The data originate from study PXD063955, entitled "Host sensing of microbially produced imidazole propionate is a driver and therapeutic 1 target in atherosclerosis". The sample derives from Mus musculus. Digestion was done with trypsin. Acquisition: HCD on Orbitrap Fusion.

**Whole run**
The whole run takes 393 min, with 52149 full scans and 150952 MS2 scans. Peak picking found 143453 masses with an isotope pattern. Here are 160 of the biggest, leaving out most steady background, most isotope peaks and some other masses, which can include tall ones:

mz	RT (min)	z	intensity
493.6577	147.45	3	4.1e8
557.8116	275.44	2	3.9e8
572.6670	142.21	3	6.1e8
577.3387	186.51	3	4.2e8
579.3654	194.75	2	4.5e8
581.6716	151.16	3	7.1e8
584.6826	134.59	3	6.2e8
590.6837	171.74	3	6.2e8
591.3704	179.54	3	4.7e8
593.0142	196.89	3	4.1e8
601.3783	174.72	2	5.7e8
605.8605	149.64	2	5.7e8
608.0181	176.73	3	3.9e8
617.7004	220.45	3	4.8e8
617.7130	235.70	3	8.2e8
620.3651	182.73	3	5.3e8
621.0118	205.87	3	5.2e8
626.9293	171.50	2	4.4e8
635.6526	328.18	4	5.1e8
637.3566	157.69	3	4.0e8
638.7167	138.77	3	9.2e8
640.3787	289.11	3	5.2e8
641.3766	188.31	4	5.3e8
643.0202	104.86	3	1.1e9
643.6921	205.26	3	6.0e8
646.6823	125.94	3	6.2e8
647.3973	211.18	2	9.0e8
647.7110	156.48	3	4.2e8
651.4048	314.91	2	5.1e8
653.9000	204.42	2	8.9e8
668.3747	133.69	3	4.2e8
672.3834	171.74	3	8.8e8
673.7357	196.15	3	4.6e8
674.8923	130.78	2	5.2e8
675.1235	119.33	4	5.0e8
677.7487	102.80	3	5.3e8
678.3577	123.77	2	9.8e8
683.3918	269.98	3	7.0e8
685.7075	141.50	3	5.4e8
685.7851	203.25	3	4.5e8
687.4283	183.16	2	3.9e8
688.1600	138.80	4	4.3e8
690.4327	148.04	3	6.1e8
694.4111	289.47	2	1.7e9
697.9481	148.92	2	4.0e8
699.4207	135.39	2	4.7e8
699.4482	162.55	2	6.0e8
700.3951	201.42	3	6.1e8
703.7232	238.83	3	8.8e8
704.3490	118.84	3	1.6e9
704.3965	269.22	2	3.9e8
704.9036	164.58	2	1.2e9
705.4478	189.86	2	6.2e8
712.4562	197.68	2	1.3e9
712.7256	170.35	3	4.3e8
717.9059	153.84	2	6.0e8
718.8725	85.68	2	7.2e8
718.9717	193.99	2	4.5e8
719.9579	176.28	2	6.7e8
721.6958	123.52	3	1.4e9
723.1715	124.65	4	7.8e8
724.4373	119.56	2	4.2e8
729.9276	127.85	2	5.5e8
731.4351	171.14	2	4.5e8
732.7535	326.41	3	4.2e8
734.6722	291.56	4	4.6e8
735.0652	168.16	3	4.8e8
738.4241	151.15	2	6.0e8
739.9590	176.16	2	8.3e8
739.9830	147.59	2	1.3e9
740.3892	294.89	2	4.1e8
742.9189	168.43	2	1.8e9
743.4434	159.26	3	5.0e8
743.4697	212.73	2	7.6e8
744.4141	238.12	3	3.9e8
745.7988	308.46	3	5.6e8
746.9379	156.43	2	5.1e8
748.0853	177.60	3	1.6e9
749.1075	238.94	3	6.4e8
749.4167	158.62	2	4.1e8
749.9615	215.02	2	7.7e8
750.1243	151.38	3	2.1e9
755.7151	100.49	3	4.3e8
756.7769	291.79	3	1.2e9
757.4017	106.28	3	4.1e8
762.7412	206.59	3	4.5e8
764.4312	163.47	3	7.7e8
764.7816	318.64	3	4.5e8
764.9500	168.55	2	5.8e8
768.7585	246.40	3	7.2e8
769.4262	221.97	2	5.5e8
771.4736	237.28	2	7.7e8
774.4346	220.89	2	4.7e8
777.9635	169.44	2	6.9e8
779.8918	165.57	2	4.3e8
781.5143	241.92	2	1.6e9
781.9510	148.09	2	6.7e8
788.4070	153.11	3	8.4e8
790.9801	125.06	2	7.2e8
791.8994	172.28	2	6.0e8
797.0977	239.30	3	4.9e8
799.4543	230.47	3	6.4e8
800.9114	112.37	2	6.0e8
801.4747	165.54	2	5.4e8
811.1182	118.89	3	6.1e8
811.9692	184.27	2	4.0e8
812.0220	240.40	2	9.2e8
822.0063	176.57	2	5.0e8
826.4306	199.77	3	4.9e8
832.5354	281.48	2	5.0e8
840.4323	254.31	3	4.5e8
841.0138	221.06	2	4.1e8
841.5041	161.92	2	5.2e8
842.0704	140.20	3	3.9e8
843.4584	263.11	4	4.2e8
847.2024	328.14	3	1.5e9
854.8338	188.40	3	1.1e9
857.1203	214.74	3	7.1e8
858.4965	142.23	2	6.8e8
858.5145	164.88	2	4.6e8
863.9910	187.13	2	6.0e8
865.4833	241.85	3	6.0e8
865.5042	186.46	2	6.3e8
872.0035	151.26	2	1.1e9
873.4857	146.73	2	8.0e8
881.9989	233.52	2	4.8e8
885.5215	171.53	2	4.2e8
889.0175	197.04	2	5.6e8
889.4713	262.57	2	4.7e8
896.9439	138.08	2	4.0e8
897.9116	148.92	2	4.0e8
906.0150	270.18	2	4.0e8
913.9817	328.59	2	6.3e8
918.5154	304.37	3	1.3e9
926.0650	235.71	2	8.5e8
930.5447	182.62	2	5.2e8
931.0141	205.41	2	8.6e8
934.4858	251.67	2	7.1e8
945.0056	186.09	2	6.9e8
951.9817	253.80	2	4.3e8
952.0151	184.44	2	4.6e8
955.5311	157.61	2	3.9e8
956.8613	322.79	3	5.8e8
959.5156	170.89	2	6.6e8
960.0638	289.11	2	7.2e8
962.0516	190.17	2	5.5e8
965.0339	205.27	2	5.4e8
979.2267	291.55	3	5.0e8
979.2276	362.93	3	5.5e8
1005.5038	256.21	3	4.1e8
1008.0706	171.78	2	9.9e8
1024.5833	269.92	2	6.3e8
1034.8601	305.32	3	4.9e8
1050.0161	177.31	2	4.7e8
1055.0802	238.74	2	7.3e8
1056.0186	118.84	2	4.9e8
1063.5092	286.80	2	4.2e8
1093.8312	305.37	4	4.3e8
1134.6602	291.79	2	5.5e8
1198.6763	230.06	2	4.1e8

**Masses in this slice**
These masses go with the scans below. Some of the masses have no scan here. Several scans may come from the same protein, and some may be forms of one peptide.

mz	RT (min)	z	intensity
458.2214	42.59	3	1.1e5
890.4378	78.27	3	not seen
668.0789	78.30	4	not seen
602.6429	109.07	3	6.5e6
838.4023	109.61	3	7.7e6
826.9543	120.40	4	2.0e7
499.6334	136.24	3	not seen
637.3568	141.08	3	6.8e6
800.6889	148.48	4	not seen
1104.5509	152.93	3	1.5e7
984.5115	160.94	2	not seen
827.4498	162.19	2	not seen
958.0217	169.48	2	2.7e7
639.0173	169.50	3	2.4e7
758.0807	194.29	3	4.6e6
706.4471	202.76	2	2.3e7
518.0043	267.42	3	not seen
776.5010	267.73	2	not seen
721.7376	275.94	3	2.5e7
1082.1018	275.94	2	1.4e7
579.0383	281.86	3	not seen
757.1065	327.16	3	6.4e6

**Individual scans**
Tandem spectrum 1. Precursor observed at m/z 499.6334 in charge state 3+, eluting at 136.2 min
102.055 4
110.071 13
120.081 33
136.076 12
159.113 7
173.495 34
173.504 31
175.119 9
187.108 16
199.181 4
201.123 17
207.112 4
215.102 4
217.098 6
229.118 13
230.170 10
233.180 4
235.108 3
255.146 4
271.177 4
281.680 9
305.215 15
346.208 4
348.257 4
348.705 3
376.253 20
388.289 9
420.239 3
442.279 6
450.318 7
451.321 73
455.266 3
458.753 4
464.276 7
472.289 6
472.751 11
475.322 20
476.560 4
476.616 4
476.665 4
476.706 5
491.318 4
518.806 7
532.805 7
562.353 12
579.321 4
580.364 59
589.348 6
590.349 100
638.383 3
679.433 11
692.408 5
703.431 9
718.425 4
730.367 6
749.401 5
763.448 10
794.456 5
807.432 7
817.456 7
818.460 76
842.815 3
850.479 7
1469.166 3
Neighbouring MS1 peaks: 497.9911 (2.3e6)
Fragment assignments: y1 +K[TMTpro] at 451.321; y2 +E at 580.364; y3 +V at 679.433; y4 +D at 794.456; b1 +[TMTpro]-A at 376.253; b2 +V at 475.322; b3 +D at 590.349; b4 +I at 703.431; b5 +D at 818.460; y2-18^2+ at 281.680; a1 at 348.257; a3 at 562.353; internal-VD-28 at 187.108; internal-DI-28 at 201.123; internal-VD at 215.102; internal-DI at 229.118; imm E at 102.055; cleaved tag at 305.215
First choice: [TMTpro]-AVDIDVEK[TMTpro], 99%

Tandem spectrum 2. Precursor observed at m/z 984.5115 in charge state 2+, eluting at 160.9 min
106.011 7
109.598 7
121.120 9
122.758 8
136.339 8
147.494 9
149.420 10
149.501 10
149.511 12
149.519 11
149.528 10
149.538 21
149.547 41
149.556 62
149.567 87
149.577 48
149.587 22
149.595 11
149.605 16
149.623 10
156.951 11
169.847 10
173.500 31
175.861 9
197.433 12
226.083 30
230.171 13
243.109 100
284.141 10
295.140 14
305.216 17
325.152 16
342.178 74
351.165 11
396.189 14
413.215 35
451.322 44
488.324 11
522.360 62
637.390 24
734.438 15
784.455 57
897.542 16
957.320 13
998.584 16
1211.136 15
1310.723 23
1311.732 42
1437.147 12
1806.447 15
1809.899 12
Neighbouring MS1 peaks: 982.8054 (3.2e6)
Fragment assignments: y1 +K[TMTpro] at 451.322; y2 +A at 522.360; y3 +D at 637.390; y4 +F at 784.455; y5 +I at 897.542; y6 +T at 998.584; y9 +PTN at 1310.723; b2 +NQ at 243.109; b3 +V at 342.178; b4 +A at 413.215; b2-17 at 226.083; b3-17 at 325.152; b4-17 at 396.189; cleaved tag at 305.216
First choice: NQVAMNPTNTIFDAK[TMTpro], 99%

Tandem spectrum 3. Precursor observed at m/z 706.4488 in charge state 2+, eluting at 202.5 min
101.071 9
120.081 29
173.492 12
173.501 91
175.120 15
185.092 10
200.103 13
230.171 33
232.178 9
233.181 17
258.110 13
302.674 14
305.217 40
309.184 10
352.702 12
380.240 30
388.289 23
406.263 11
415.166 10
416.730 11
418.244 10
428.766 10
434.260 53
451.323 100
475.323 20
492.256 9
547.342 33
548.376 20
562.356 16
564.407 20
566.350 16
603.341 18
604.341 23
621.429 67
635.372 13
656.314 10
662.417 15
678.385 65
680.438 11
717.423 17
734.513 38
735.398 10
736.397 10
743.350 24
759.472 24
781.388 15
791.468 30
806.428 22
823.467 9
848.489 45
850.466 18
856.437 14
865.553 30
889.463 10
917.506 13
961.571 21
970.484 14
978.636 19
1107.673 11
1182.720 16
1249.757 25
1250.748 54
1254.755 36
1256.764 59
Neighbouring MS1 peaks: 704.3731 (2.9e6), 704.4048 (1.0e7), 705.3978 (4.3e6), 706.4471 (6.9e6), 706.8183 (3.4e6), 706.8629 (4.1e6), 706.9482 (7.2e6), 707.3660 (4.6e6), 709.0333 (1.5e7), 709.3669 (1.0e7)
Fragment assignments: y1 +K[TMTpro] at 451.323; y2 +L at 564.407; y3 +G at 621.429; y4 +L at 734.513; y5 +M at 865.553; y6 +I at 978.636; b1 +[TMTpro]-E at 434.260; b2 +I at 547.342; b3 +M at 678.385; b4 +L at 791.468; b5 +G at 848.489; b6 +L at 961.571; a1 at 406.263; cleaved tag at 305.217
First choice: [TMTpro]-EIMLGLK[TMTpro], 99%

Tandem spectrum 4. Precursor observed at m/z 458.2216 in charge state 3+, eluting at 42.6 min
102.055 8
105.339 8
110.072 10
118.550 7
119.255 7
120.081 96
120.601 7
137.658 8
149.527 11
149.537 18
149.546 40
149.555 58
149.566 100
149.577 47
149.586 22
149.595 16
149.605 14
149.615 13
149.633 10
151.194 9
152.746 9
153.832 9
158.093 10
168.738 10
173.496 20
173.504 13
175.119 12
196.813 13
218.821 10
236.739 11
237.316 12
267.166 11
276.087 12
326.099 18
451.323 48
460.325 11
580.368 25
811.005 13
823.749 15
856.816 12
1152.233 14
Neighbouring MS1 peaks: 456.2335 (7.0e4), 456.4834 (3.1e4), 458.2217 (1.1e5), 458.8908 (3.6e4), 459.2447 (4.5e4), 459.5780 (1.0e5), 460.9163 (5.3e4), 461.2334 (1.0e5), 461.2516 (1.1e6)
Fragment assignments: nothing assigned
First choice: no peptide assigned

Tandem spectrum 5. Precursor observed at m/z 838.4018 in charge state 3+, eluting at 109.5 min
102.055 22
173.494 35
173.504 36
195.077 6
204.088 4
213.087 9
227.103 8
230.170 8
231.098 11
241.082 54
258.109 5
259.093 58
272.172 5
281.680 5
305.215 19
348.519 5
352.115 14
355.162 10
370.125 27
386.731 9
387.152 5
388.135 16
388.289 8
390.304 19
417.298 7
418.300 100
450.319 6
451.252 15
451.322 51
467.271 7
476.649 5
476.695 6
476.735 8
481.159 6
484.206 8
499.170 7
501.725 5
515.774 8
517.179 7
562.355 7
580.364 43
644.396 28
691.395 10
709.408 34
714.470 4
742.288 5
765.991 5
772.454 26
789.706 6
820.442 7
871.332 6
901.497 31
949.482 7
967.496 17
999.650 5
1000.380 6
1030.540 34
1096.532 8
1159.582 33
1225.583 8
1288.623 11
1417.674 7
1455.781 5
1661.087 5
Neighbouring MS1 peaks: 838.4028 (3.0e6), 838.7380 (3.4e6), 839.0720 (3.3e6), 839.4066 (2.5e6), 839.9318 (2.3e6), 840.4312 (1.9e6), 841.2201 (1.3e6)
Fragment assignments: y1 +K[TMTpro] at 451.322; y2 +E at 580.364; y3 +E at 709.408; y5 +EE at 967.496; y6 +E at 1096.532; y7 +E at 1225.583; b1 +[TMTpro]-L at 418.300; b3 +PE at 644.396; b4 +Q at 772.454; b5 +E at 901.497; b6 +E at 1030.540; b7 +E at 1159.582; b8 +E at 1288.623; b9 +E at 1417.674; y2-18 at 562.355; y2-18^2+ at 281.680; y3-18 at 691.395; y4-18 at 820.442; y5-18 at 949.482; a1 at 390.304; internal-PE at 227.103; internal-EE-28 at 231.098; internal-EE-18 at 241.082; internal-EQ at 258.109; internal-EE at 259.093; internal-PEQ at 355.162; internal-EEE-18 at 370.125; internal-EQE at 387.152; internal-EEE at 388.135; internal-PEQE at 484.206; internal-EEEE at 517.179; internal-PEQEEE at 742.288; imm E at 102.055; cleaved tag at 305.215
First choice: [TMTpro]-LPEQEEEEEEEEEEK[TMTpro], 99%

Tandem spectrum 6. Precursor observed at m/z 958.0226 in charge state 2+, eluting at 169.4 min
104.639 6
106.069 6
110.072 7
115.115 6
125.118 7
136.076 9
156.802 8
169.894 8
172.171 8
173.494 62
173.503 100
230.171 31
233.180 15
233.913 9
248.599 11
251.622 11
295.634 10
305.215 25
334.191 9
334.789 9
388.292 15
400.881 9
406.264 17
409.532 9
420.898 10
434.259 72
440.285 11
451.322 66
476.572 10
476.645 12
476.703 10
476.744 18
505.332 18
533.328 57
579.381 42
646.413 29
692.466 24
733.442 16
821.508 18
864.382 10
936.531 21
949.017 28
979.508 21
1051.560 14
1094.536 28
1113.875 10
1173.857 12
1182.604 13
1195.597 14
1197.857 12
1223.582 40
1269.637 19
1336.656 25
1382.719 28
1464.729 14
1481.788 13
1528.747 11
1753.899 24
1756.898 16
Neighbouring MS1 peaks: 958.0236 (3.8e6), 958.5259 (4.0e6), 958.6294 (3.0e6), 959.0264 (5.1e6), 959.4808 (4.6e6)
Fragment assignments: y1 +K[TMTpro] at 451.322; y2 +Q at 579.381; y3 +I at 692.466; y4 +E at 821.508; y5 +D at 936.531; y6 +D at 1051.560; y7 +M at 1182.604; y8 +S at 1269.637; y9 +L at 1382.719; y10 +V at 1481.788; b1 +[TMTpro]-E at 434.259; b2 +V at 533.328; b3 +L at 646.413; b4 +S at 733.442; b6 +MD at 979.508; b7 +D at 1094.536; b8 +E at 1223.582; b9 +I at 1336.656; b10 +Q at 1464.729; a1 at 406.264; a2 at 505.332; precursor-18^2+ at 949.017; cleaved tag at 305.215
First choice: [TMTpro]-EVLSMDDEIQK[TMTpro], 99%

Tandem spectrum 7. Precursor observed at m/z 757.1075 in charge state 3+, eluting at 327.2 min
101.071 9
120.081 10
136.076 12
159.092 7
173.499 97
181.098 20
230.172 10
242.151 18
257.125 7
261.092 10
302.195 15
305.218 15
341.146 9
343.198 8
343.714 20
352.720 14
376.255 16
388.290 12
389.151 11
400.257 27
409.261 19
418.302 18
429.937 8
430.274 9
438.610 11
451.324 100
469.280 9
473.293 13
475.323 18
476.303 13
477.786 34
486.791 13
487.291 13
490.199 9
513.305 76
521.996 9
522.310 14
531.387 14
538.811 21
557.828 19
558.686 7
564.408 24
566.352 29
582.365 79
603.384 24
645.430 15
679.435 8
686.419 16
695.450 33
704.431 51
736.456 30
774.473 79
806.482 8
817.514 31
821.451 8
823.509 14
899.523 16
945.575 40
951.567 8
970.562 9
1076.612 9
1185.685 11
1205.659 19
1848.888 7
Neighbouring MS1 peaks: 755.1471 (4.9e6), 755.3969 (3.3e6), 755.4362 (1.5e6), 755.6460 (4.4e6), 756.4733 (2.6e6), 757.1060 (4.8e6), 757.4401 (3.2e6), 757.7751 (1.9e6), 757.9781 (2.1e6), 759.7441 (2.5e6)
Fragment assignments: y1 +K[TMTpro] at 451.324; y2 +M at 582.365; y3 +I at 695.450; y4 +Q at 823.509; y5 +Q at 951.567; b1 +[TMTpro]-A at 376.255; b2 +V at 475.323; b3 +Q at 603.384; b4 +T at 704.431; b5 +L at 817.514; b6 +Q at 945.575; b7 +M at 1076.612; b8 +E at 1205.659; y4-17 at 806.482; b4-18 at 686.419; internal-QTL at 343.198; internal-QME at 389.151; imm Q at 101.071; cleaved tag at 305.218
First choice: [TMTpro]-AVQTLQMELQQIMK[TMTpro], 90%

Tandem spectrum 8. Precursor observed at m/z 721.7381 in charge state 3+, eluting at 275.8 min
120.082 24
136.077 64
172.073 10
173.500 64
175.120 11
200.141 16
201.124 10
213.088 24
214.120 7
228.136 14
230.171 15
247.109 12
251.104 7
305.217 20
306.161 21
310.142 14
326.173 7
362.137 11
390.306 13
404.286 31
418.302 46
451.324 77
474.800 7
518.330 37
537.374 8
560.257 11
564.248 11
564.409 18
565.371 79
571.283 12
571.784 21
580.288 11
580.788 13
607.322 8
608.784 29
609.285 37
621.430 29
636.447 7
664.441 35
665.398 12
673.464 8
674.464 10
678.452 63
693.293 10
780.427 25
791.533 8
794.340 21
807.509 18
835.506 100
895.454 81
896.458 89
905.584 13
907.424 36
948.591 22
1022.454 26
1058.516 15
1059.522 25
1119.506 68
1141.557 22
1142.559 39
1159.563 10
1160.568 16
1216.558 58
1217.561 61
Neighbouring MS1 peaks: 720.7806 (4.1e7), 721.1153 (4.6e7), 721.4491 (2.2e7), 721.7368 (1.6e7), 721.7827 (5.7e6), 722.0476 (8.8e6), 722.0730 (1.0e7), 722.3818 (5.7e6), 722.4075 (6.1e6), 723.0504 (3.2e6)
Fragment assignments: y1 +K[TMTpro] at 451.324; y2 +L at 564.409; y3 +G at 621.430; y4 +G at 678.452; y5 +L at 791.533; y6 +N at 905.584; b1 +[TMTpro]-V at 404.286; b2 +N at 518.330; b3 +F at 665.398; b4 +D at 780.427; b5 +D at 895.454; b6 +Y at 1058.516; b7 +T at 1159.563; b7-18 at 1141.557; internal-LGG at 228.136; imm F at 120.082; imm Y at 136.077; cleaved tag at 305.217; b5 M+1 at 896.458
First choice: [TMTpro]-VNFDDYTVNLGGLK[TMTpro], 99%
Looks chimeric with: [TMTpro]-LFVGNLPPDITEEEMR, charge 3, m/z 722.05; its peaks: y1 at 175.120; y2 at 306.161; y4 at 564.248; b2 at 565.371; b3 at 664.441; y5 at 693.293; y6 at 794.340; b5 at 835.506; y7 at 907.424; b6 at 948.591; y8 at 1022.454; y9 at 1119.506; y10 at 1216.558

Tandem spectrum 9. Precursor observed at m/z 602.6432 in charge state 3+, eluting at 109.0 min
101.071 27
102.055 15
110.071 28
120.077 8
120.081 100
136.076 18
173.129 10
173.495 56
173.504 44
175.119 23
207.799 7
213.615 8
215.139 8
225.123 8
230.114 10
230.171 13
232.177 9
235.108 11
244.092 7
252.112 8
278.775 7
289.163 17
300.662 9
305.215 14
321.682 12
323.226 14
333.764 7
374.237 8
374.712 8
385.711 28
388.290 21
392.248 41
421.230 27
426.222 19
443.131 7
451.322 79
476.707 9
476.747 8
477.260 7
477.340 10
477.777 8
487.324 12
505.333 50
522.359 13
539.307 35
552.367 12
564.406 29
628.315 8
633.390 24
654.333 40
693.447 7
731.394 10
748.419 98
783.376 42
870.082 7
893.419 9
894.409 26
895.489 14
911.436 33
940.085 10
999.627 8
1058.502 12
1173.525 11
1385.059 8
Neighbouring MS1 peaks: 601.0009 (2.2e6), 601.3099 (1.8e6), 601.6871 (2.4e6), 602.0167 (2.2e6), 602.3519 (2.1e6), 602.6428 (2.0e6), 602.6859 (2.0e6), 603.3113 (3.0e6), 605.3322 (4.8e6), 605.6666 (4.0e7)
Fragment assignments: y1 +R at 175.119; y2 +N at 289.163; y3 +H at 426.222; y3^2+ at 213.615; y4 +I at 539.307; y5 +D at 654.333; y6 +E at 783.376; y7 +Q at 911.436; y8 +F at 1058.502; y9 +D at 1173.525; b1 +[TMTpro]-S at 392.248; b2 +L at 505.333; b3 +Q at 633.390; b4 +D at 748.419; b5 +F at 895.489; y7-18 at 893.419; y7-17 at 894.409; b2-18 at 487.324; b4-17 at 731.394; a2 at 477.340; internal-QD at 244.092; internal-HN at 252.112; imm Q at 101.071; imm E at 102.055; imm H at 110.071; imm F at 120.081; cleaved tag at 305.215
First choice: [TMTpro]-SLQDFQEDIHNR, 99%

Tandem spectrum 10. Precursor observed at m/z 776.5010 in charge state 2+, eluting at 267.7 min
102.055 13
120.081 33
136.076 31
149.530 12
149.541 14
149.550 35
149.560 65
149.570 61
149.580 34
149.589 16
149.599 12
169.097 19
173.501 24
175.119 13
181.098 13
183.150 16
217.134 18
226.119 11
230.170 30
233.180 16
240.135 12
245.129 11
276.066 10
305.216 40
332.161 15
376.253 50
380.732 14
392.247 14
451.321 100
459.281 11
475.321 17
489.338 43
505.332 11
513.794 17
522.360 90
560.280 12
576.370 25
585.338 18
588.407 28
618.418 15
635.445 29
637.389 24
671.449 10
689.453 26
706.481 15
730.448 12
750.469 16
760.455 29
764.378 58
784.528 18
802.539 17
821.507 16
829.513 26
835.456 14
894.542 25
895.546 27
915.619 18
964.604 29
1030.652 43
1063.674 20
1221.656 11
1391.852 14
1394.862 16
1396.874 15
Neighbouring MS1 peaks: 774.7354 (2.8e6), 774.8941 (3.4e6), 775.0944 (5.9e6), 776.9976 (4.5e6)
Fragment assignments: y1 +K[TMTpro] at 451.321; y2 +A at 522.360; y3 +D at 637.389; y4 +L at 750.469; y6 +TL at 964.604; y7 +V at 1063.674; b1 +[TMTpro]-A at 376.253; b2 +L at 489.338; b3 +V at 588.407; b4 +T at 689.453; b5 +L at 802.539; b6 +L at 915.619; b7 +D at 1030.652; y2-17 at 505.332; b4-18 at 671.449; b5-18 at 784.528; cleaved tag at 305.216
First choice: [TMTpro]-ALVTLLDAK[TMTpro], 99%

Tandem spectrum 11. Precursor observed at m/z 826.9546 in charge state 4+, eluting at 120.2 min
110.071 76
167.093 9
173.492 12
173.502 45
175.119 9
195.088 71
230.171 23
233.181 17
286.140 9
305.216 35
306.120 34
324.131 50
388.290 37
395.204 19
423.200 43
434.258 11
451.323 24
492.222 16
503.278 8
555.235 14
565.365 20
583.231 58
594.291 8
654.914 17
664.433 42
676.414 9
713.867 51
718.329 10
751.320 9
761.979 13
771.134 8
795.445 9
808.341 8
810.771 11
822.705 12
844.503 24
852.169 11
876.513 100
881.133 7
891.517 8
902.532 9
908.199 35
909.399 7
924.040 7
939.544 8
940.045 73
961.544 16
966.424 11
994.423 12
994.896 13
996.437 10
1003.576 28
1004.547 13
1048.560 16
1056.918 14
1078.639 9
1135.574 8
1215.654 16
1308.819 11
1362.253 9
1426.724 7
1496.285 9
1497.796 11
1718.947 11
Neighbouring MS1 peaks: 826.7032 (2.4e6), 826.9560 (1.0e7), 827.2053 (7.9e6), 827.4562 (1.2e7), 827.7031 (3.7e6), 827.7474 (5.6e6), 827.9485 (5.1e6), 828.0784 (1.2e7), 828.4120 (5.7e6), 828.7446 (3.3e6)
Fragment assignments: nothing assigned
First choice: not identified

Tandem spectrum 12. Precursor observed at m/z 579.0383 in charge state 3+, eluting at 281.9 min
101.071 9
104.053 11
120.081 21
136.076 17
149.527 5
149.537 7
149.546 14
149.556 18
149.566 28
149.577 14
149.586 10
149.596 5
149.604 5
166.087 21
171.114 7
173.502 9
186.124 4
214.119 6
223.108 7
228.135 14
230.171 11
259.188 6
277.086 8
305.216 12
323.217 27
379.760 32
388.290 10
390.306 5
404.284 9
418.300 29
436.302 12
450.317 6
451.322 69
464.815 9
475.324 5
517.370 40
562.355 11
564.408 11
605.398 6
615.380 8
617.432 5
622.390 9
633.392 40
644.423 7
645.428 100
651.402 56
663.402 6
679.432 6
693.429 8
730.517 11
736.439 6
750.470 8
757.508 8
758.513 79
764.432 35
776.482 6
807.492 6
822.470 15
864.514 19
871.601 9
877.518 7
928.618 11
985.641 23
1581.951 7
Fragment assignments: y1 +K[TMTpro] at 451.322; y3 +AE at 651.402; y4 +V at 750.470; y5 +G at 807.492; y6 +G at 864.514; b1 +[TMTpro]-L at 418.300; b2 +V at 517.370; b3 +Q at 645.428; b4 +L at 758.513; b5 +L at 871.601; b6 +G at 928.618; b7 +G at 985.641; y2-18 at 562.355; y3-18 at 633.392; a1 at 390.306; a3 at 617.432; a4 at 730.517; internal-LG at 171.114; internal-GGV at 214.119; internal-VQ at 228.135; imm Q at 101.071; cleaved tag at 305.216
First choice: [TMTpro]-LVQLLGGVAEK[TMTpro], 99%

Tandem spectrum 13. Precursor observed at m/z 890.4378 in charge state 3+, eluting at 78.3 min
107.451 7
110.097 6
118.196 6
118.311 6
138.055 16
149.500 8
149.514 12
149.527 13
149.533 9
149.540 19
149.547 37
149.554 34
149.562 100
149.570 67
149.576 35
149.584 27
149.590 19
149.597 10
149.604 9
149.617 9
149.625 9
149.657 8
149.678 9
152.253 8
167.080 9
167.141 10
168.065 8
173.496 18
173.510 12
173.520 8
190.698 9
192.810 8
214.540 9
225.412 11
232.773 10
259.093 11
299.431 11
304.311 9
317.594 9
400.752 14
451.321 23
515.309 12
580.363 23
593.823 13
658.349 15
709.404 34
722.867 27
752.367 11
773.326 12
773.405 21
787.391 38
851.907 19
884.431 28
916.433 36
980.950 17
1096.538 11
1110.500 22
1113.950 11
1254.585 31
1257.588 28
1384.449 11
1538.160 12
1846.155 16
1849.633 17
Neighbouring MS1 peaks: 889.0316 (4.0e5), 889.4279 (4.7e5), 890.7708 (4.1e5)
Relative to scan 5, this peptide measures about 156.11 Da heavier. Shared peaks include that scan's y1, y2, y3 and y6.
Fragment assignments: y1 +K[TMTpro] at 451.321; y2 +E at 580.363; y3 +E at 709.404; y6 +EEE at 1096.538; b4^2+ at 400.752; b7^2+ +QEE at 593.823; b8^2+ +E at 658.349; b9^2+ +E at 722.867; b10^2+ +E at 787.391; b11^2+ +E at 851.907; b12^2+ +E at 916.433; b13^2+ +E at 980.950; precursor-18^3+ at 884.431
First choice: [TMTpro]-RLPEQEEEEEEEEEEK[TMTpro], 99%

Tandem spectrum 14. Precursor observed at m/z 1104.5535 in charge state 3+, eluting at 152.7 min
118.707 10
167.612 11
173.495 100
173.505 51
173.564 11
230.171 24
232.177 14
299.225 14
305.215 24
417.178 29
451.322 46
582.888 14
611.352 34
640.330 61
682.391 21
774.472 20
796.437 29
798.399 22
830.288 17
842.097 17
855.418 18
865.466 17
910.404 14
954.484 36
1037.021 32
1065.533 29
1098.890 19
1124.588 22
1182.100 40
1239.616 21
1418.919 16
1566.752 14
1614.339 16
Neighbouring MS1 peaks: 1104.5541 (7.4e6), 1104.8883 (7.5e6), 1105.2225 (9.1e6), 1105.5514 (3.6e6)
Fragment assignments: y1 +K[TMTpro] at 451.322; y2 +C[Carbamidomethyl] at 611.352; y3 +A at 682.391; y4 +N at 796.437; y9^2+ at 865.466; y13^2+ at 1037.021; b3 +[TMTpro]-GYD at 640.330; b5 +SA at 798.399; b6 +G at 855.418; b7 +V at 954.484; b9 +GL at 1124.588; b10 +D at 1239.616; b16^2+ at 1065.533; precursor-17^3+ at 1098.890; cleaved tag at 305.215
First choice: [TMTpro]-GYDSAGVGLDGGNDK[TMTpro]DWEANAC[Carbamidomethyl]K[TMTpro], 99%

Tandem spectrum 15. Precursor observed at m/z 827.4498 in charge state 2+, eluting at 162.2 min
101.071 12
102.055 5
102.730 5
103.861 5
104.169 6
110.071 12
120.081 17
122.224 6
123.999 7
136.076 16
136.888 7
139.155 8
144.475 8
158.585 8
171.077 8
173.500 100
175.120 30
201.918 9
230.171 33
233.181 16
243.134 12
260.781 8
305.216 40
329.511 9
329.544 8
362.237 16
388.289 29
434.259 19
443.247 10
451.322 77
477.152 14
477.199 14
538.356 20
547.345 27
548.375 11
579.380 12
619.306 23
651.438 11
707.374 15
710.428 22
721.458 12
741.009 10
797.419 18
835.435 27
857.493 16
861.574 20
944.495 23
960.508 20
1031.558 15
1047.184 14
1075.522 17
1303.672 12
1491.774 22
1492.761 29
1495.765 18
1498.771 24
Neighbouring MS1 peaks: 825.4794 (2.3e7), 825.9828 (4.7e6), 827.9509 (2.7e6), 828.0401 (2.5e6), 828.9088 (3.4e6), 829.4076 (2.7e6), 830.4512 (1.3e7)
Fragment assignments: y1 +K[TMTpro] at 451.322; y2 +Q at 579.380; y3 +M at 710.428; y4 +F at 857.493; y6 +SS at 1031.558; b1 +[TMTpro]-G at 362.237; b5 at 797.419; b6 +F at 944.495; b7 +M at 1075.522; imm Q at 101.071; imm F at 120.081; cleaved tag at 305.216
First choice: [TMTpro]-GNFSSFMQK[TMTpro], 99%

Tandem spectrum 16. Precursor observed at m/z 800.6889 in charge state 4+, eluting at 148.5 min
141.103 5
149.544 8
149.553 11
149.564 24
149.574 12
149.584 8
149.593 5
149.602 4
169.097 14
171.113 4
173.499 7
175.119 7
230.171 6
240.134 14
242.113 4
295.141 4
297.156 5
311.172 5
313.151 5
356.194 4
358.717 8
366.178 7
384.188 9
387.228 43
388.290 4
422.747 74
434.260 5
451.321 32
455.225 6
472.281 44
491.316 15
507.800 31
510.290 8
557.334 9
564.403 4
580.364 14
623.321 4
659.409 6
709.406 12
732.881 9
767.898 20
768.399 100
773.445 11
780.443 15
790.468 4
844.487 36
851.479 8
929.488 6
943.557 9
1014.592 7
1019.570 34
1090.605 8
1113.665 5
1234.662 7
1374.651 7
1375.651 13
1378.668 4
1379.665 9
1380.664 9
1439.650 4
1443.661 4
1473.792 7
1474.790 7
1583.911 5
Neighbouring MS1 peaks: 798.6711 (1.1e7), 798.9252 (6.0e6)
Fragment assignments: y1 +K[TMTpro] at 451.321; y6 at 1019.570; y6^2+ at 510.290; b5 at 773.445; b5^2+ at 387.228; b6 +A at 844.487; b6^2+ at 422.747; b8 +IG at 1014.592; b8^2+ at 507.800; y2-17 at 491.316
First choice: [TMTpro]-SARGPAIGIDLGTTYSC[Carbamidomethyl]VGVFQHGK[TMTpro], 60%

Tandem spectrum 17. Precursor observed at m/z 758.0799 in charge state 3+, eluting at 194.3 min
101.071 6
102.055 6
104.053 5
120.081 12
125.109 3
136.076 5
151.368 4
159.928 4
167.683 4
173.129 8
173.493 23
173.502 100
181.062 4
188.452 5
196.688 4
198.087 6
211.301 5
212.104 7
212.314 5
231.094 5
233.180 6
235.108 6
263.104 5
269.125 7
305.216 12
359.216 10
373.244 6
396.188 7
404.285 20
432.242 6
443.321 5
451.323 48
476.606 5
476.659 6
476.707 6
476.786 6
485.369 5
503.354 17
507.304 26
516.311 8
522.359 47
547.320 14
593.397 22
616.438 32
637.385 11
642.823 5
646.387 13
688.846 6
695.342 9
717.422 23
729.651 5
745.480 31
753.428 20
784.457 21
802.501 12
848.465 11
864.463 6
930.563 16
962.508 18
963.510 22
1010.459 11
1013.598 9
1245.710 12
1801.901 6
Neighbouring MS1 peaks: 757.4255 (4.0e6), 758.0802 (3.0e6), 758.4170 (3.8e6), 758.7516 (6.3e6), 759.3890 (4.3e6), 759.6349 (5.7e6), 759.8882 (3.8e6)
Compared with scan 2, this peptide measures about 304.21 Da heavier. Recurring here: that scan's y1, y2, y3 and y4. Shifted by that mass: scan 2's b2 to 547.320, b3 to 646.387, b4 to 717.422.
Fragment assignments: y1 +K[TMTpro] at 451.323; y2 +A at 522.359; y3 +D at 637.385; y4 +F at 784.457; b2 +[TMTpro]-NQ at 547.320; b3 +V at 646.387; b4 +A at 717.422; b5 +M at 848.465; b6 +N at 962.508; imm Q at 101.071; imm M at 104.053; imm F at 120.081; cleaved tag at 305.216; b6 M+1 at 963.510
First choice: [TMTpro]-NQVAMNPTNTIFDAK[TMTpro], 99%
Looks chimeric with: [TMTpro]-VVIEGQTVDFQC[Carbamidomethyl]AAK[TMTpro], charge 3, m/z 758.42; its peaks: b2 at 503.354; y3 at 593.397; b3 at 616.438; b4 at 745.480; y4 at 753.428; b5 at 802.501; b6 at 930.563; b9 at 1245.710

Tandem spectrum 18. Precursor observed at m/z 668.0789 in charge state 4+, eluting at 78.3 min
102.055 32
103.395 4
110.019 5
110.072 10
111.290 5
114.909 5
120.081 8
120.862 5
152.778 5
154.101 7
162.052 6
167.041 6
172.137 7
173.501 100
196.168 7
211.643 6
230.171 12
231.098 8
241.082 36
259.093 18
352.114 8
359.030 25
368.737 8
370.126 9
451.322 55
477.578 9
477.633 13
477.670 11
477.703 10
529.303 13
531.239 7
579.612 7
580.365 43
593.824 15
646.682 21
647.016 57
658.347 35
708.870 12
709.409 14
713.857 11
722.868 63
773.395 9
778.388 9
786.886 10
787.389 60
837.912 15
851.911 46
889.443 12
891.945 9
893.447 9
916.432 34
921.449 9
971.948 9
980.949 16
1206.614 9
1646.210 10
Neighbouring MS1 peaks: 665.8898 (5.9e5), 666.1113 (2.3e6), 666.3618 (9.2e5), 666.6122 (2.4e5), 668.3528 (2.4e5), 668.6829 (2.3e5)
The same neutral mass as scan 13, at another charge and at about the same time. The peaks in common include that scan's b9^2+, b10^2+, b11^2+, b12^2+, b13^2+, y1, y2 and y3.
Fragment assignments: y1 +K[TMTpro] at 451.322; y2 +E at 580.365; y3 +E at 709.409; b6^2+ at 529.303; b7^2+ +E at 593.824; b8^2+ +E at 658.347; b9^2+ +E at 722.868; b10^2+ +E at 787.389; b11^2+ +E at 851.911; b12^2+ +E at 916.432; b13^2+ +E at 980.949; b9-18^2+ at 713.857; b10-18^2+ at 778.388; b13-18^2+ at 971.948; internal-EE-28 at 231.098; internal-EE-18 at 241.082; internal-EE at 259.093; imm E at 102.055
First choice: [TMTpro]-RLPEQEEEEEEEEEEK[TMTpro], 99%

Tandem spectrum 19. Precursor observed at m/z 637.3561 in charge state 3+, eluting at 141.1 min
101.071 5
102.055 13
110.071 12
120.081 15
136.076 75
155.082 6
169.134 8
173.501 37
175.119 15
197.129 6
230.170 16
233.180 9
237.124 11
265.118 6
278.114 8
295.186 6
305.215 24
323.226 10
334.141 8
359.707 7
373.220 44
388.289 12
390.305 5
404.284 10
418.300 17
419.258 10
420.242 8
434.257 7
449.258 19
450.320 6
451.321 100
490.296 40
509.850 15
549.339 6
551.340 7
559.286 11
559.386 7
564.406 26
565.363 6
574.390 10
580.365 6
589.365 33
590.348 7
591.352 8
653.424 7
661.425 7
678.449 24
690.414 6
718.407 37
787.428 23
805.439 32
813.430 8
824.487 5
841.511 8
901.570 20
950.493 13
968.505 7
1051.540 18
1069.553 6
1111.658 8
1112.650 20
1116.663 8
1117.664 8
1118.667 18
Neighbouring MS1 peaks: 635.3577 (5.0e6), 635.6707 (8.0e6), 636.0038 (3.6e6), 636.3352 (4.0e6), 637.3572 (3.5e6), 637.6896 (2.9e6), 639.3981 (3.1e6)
Fragment assignments: y1 +K[TMTpro] at 451.321; y2 +I at 564.406; y3 +N at 678.449; y4 +Y at 841.511; b1 +[TMTpro]-N at 419.258; b2 +A at 490.296; b3 +V at 589.365; b4 +E at 718.407; b5 +S at 805.439; b6 +Y at 968.505; b7 +T at 1069.553; y3-17 at 661.425; y4-17 at 824.487; b5-18 at 787.428; b6-18 at 950.493; b7-18 at 1051.540; a4 at 690.414; internal-YT-28 at 237.124; internal-YT at 265.118; internal-YN at 278.114; imm E at 102.055; imm Y at 136.076; cleaved tag at 305.215
First choice: [TMTpro]-NAVESYTYNIK[TMTpro], 99%

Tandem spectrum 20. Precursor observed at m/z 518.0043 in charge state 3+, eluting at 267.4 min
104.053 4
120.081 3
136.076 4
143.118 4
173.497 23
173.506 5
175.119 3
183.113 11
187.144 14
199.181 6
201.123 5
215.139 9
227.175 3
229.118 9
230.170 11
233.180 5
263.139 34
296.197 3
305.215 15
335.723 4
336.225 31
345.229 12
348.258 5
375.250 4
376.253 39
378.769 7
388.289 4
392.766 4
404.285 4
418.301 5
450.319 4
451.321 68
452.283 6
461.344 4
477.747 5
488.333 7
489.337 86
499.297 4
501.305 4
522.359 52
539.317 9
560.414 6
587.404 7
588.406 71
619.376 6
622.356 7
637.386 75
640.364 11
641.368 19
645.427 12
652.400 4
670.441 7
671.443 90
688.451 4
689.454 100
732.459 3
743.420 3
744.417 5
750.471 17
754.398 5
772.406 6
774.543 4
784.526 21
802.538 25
Same neutral mass as scan 10, in a different charge state and at about the same time. Recurring here: scan 10's b2, b3, b4, b5, y1, y2, y3 and y4.
Fragment assignments: y1 +K[TMTpro] at 451.321; y2 +A at 522.359; y3 +D at 637.386; y4 +L at 750.471; b1 +[TMTpro]-A at 376.253; b2 +L at 489.337; b3 +V at 588.406; b4 +T at 689.454; b5 +L at 802.538; y3-18 at 619.376; y4-18 at 732.459; b4-18 at 671.443; b5-18 at 784.526; a1 at 348.258; a2 at 461.344; a3 at 560.414; a5 at 774.543; internal-VT-18 at 183.113; internal-TL-28 at 187.144; internal-LL-28 at 199.181; internal-VT at 201.123; internal-TL at 215.139; internal-LL at 227.175; internal-LD at 229.118; cleaved tag at 305.215
First choice: [TMTpro]-ALVTLLDAK[TMTpro], 99%

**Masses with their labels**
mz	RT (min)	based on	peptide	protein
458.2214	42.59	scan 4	no label	-
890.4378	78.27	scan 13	[TMTpro]-RLPEQEEEEEEEEEEK[TMTpro]	Ppm1f
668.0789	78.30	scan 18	[TMTpro]-RLPEQEEEEEEEEEEK[TMTpro]	Ppm1f
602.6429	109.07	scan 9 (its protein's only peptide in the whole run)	[TMTpro]-SLQDFQEDIHNR	Tceal9 (rests on one peptide)
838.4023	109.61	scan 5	[TMTpro]-LPEQEEEEEEEEEEK[TMTpro]	Ppm1f
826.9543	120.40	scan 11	no label	-
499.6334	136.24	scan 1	[TMTpro]-AVDIDVEK[TMTpro]	Pik3c2a
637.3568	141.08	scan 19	[TMTpro]-NAVESYTYNIK[TMTpro]	Hspa2
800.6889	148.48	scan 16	[TMTpro]-SARGPAIGIDLGTTYSC[Carbamidomethyl]VGVFQHGK[TMTpro] (uncertain)	Hspa2, if the peptide is right
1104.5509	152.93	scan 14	[TMTpro]-GYDSAGVGLDGGNDK[TMTpro]DWEANAC[Carbamidomethyl]K[TMTpro]	Gfpt1
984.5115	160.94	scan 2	NQVAMNPTNTIFDAK[TMTpro]	Hspa2
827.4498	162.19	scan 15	[TMTpro]-GNFSSFMQK[TMTpro]	Gfpt1
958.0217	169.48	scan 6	[TMTpro]-EVLSMDDEIQK[TMTpro]	Gfpt1
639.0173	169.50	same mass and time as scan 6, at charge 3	[TMTpro]-EVLSMDDEIQK[TMTpro]	Gfpt1
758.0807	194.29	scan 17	[TMTpro]-NQVAMNPTNTIFDAK[TMTpro]	Hspa2
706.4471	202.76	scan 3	[TMTpro]-EIMLGLK[TMTpro]	Gfpt1
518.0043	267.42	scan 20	[TMTpro]-ALVTLLDAK[TMTpro]	Ppm1f
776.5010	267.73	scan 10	[TMTpro]-ALVTLLDAK[TMTpro]	Ppm1f
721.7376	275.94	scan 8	[TMTpro]-VNFDDYTVNLGGLK[TMTpro]	Gfpt1
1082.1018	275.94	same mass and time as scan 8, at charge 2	[TMTpro]-VNFDDYTVNLGGLK[TMTpro]	Gfpt1
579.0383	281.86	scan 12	[TMTpro]-LVQLLGGVAEK[TMTpro]	Pik3c2a
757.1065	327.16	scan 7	[TMTpro]-AVQTLQMELQQIMK[TMTpro]	Gfpt1

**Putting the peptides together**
- Scans 1 and 12: 2 peptides of Phosphatidylinositol 4-phosphate 3-kinase C2 domain-containing subunit alpha (Pik3c2a, Q61194). These scans cover residues 87-94 and 1052-1062 of its 1686 residues.
- Scans 2, 17 and 19: 2 peptides of Heat shock-related 70 kDa protein 2 (Hspa2, P17156). These scans cover residues 58-72 and 543-553 of its 633 residues. Scan 16 may belong here too.
- Scans 3, 6, 7, 8, 14 and 15: 6 peptides of Glutamine--fructose-6-phosphate aminotransferase [isomerizing] 1 (Gfpt1, P47856). These scans cover residues 34-56, 321-343, 360-373, 521-527 and 535-545 of its 697 residues.
- Scans 5, 10, 13, 18 and 20: 3 peptides of Protein phosphatase 1F (Ppm1f, Q8CGA0). These scans cover residues 96-120 of its 452 residues.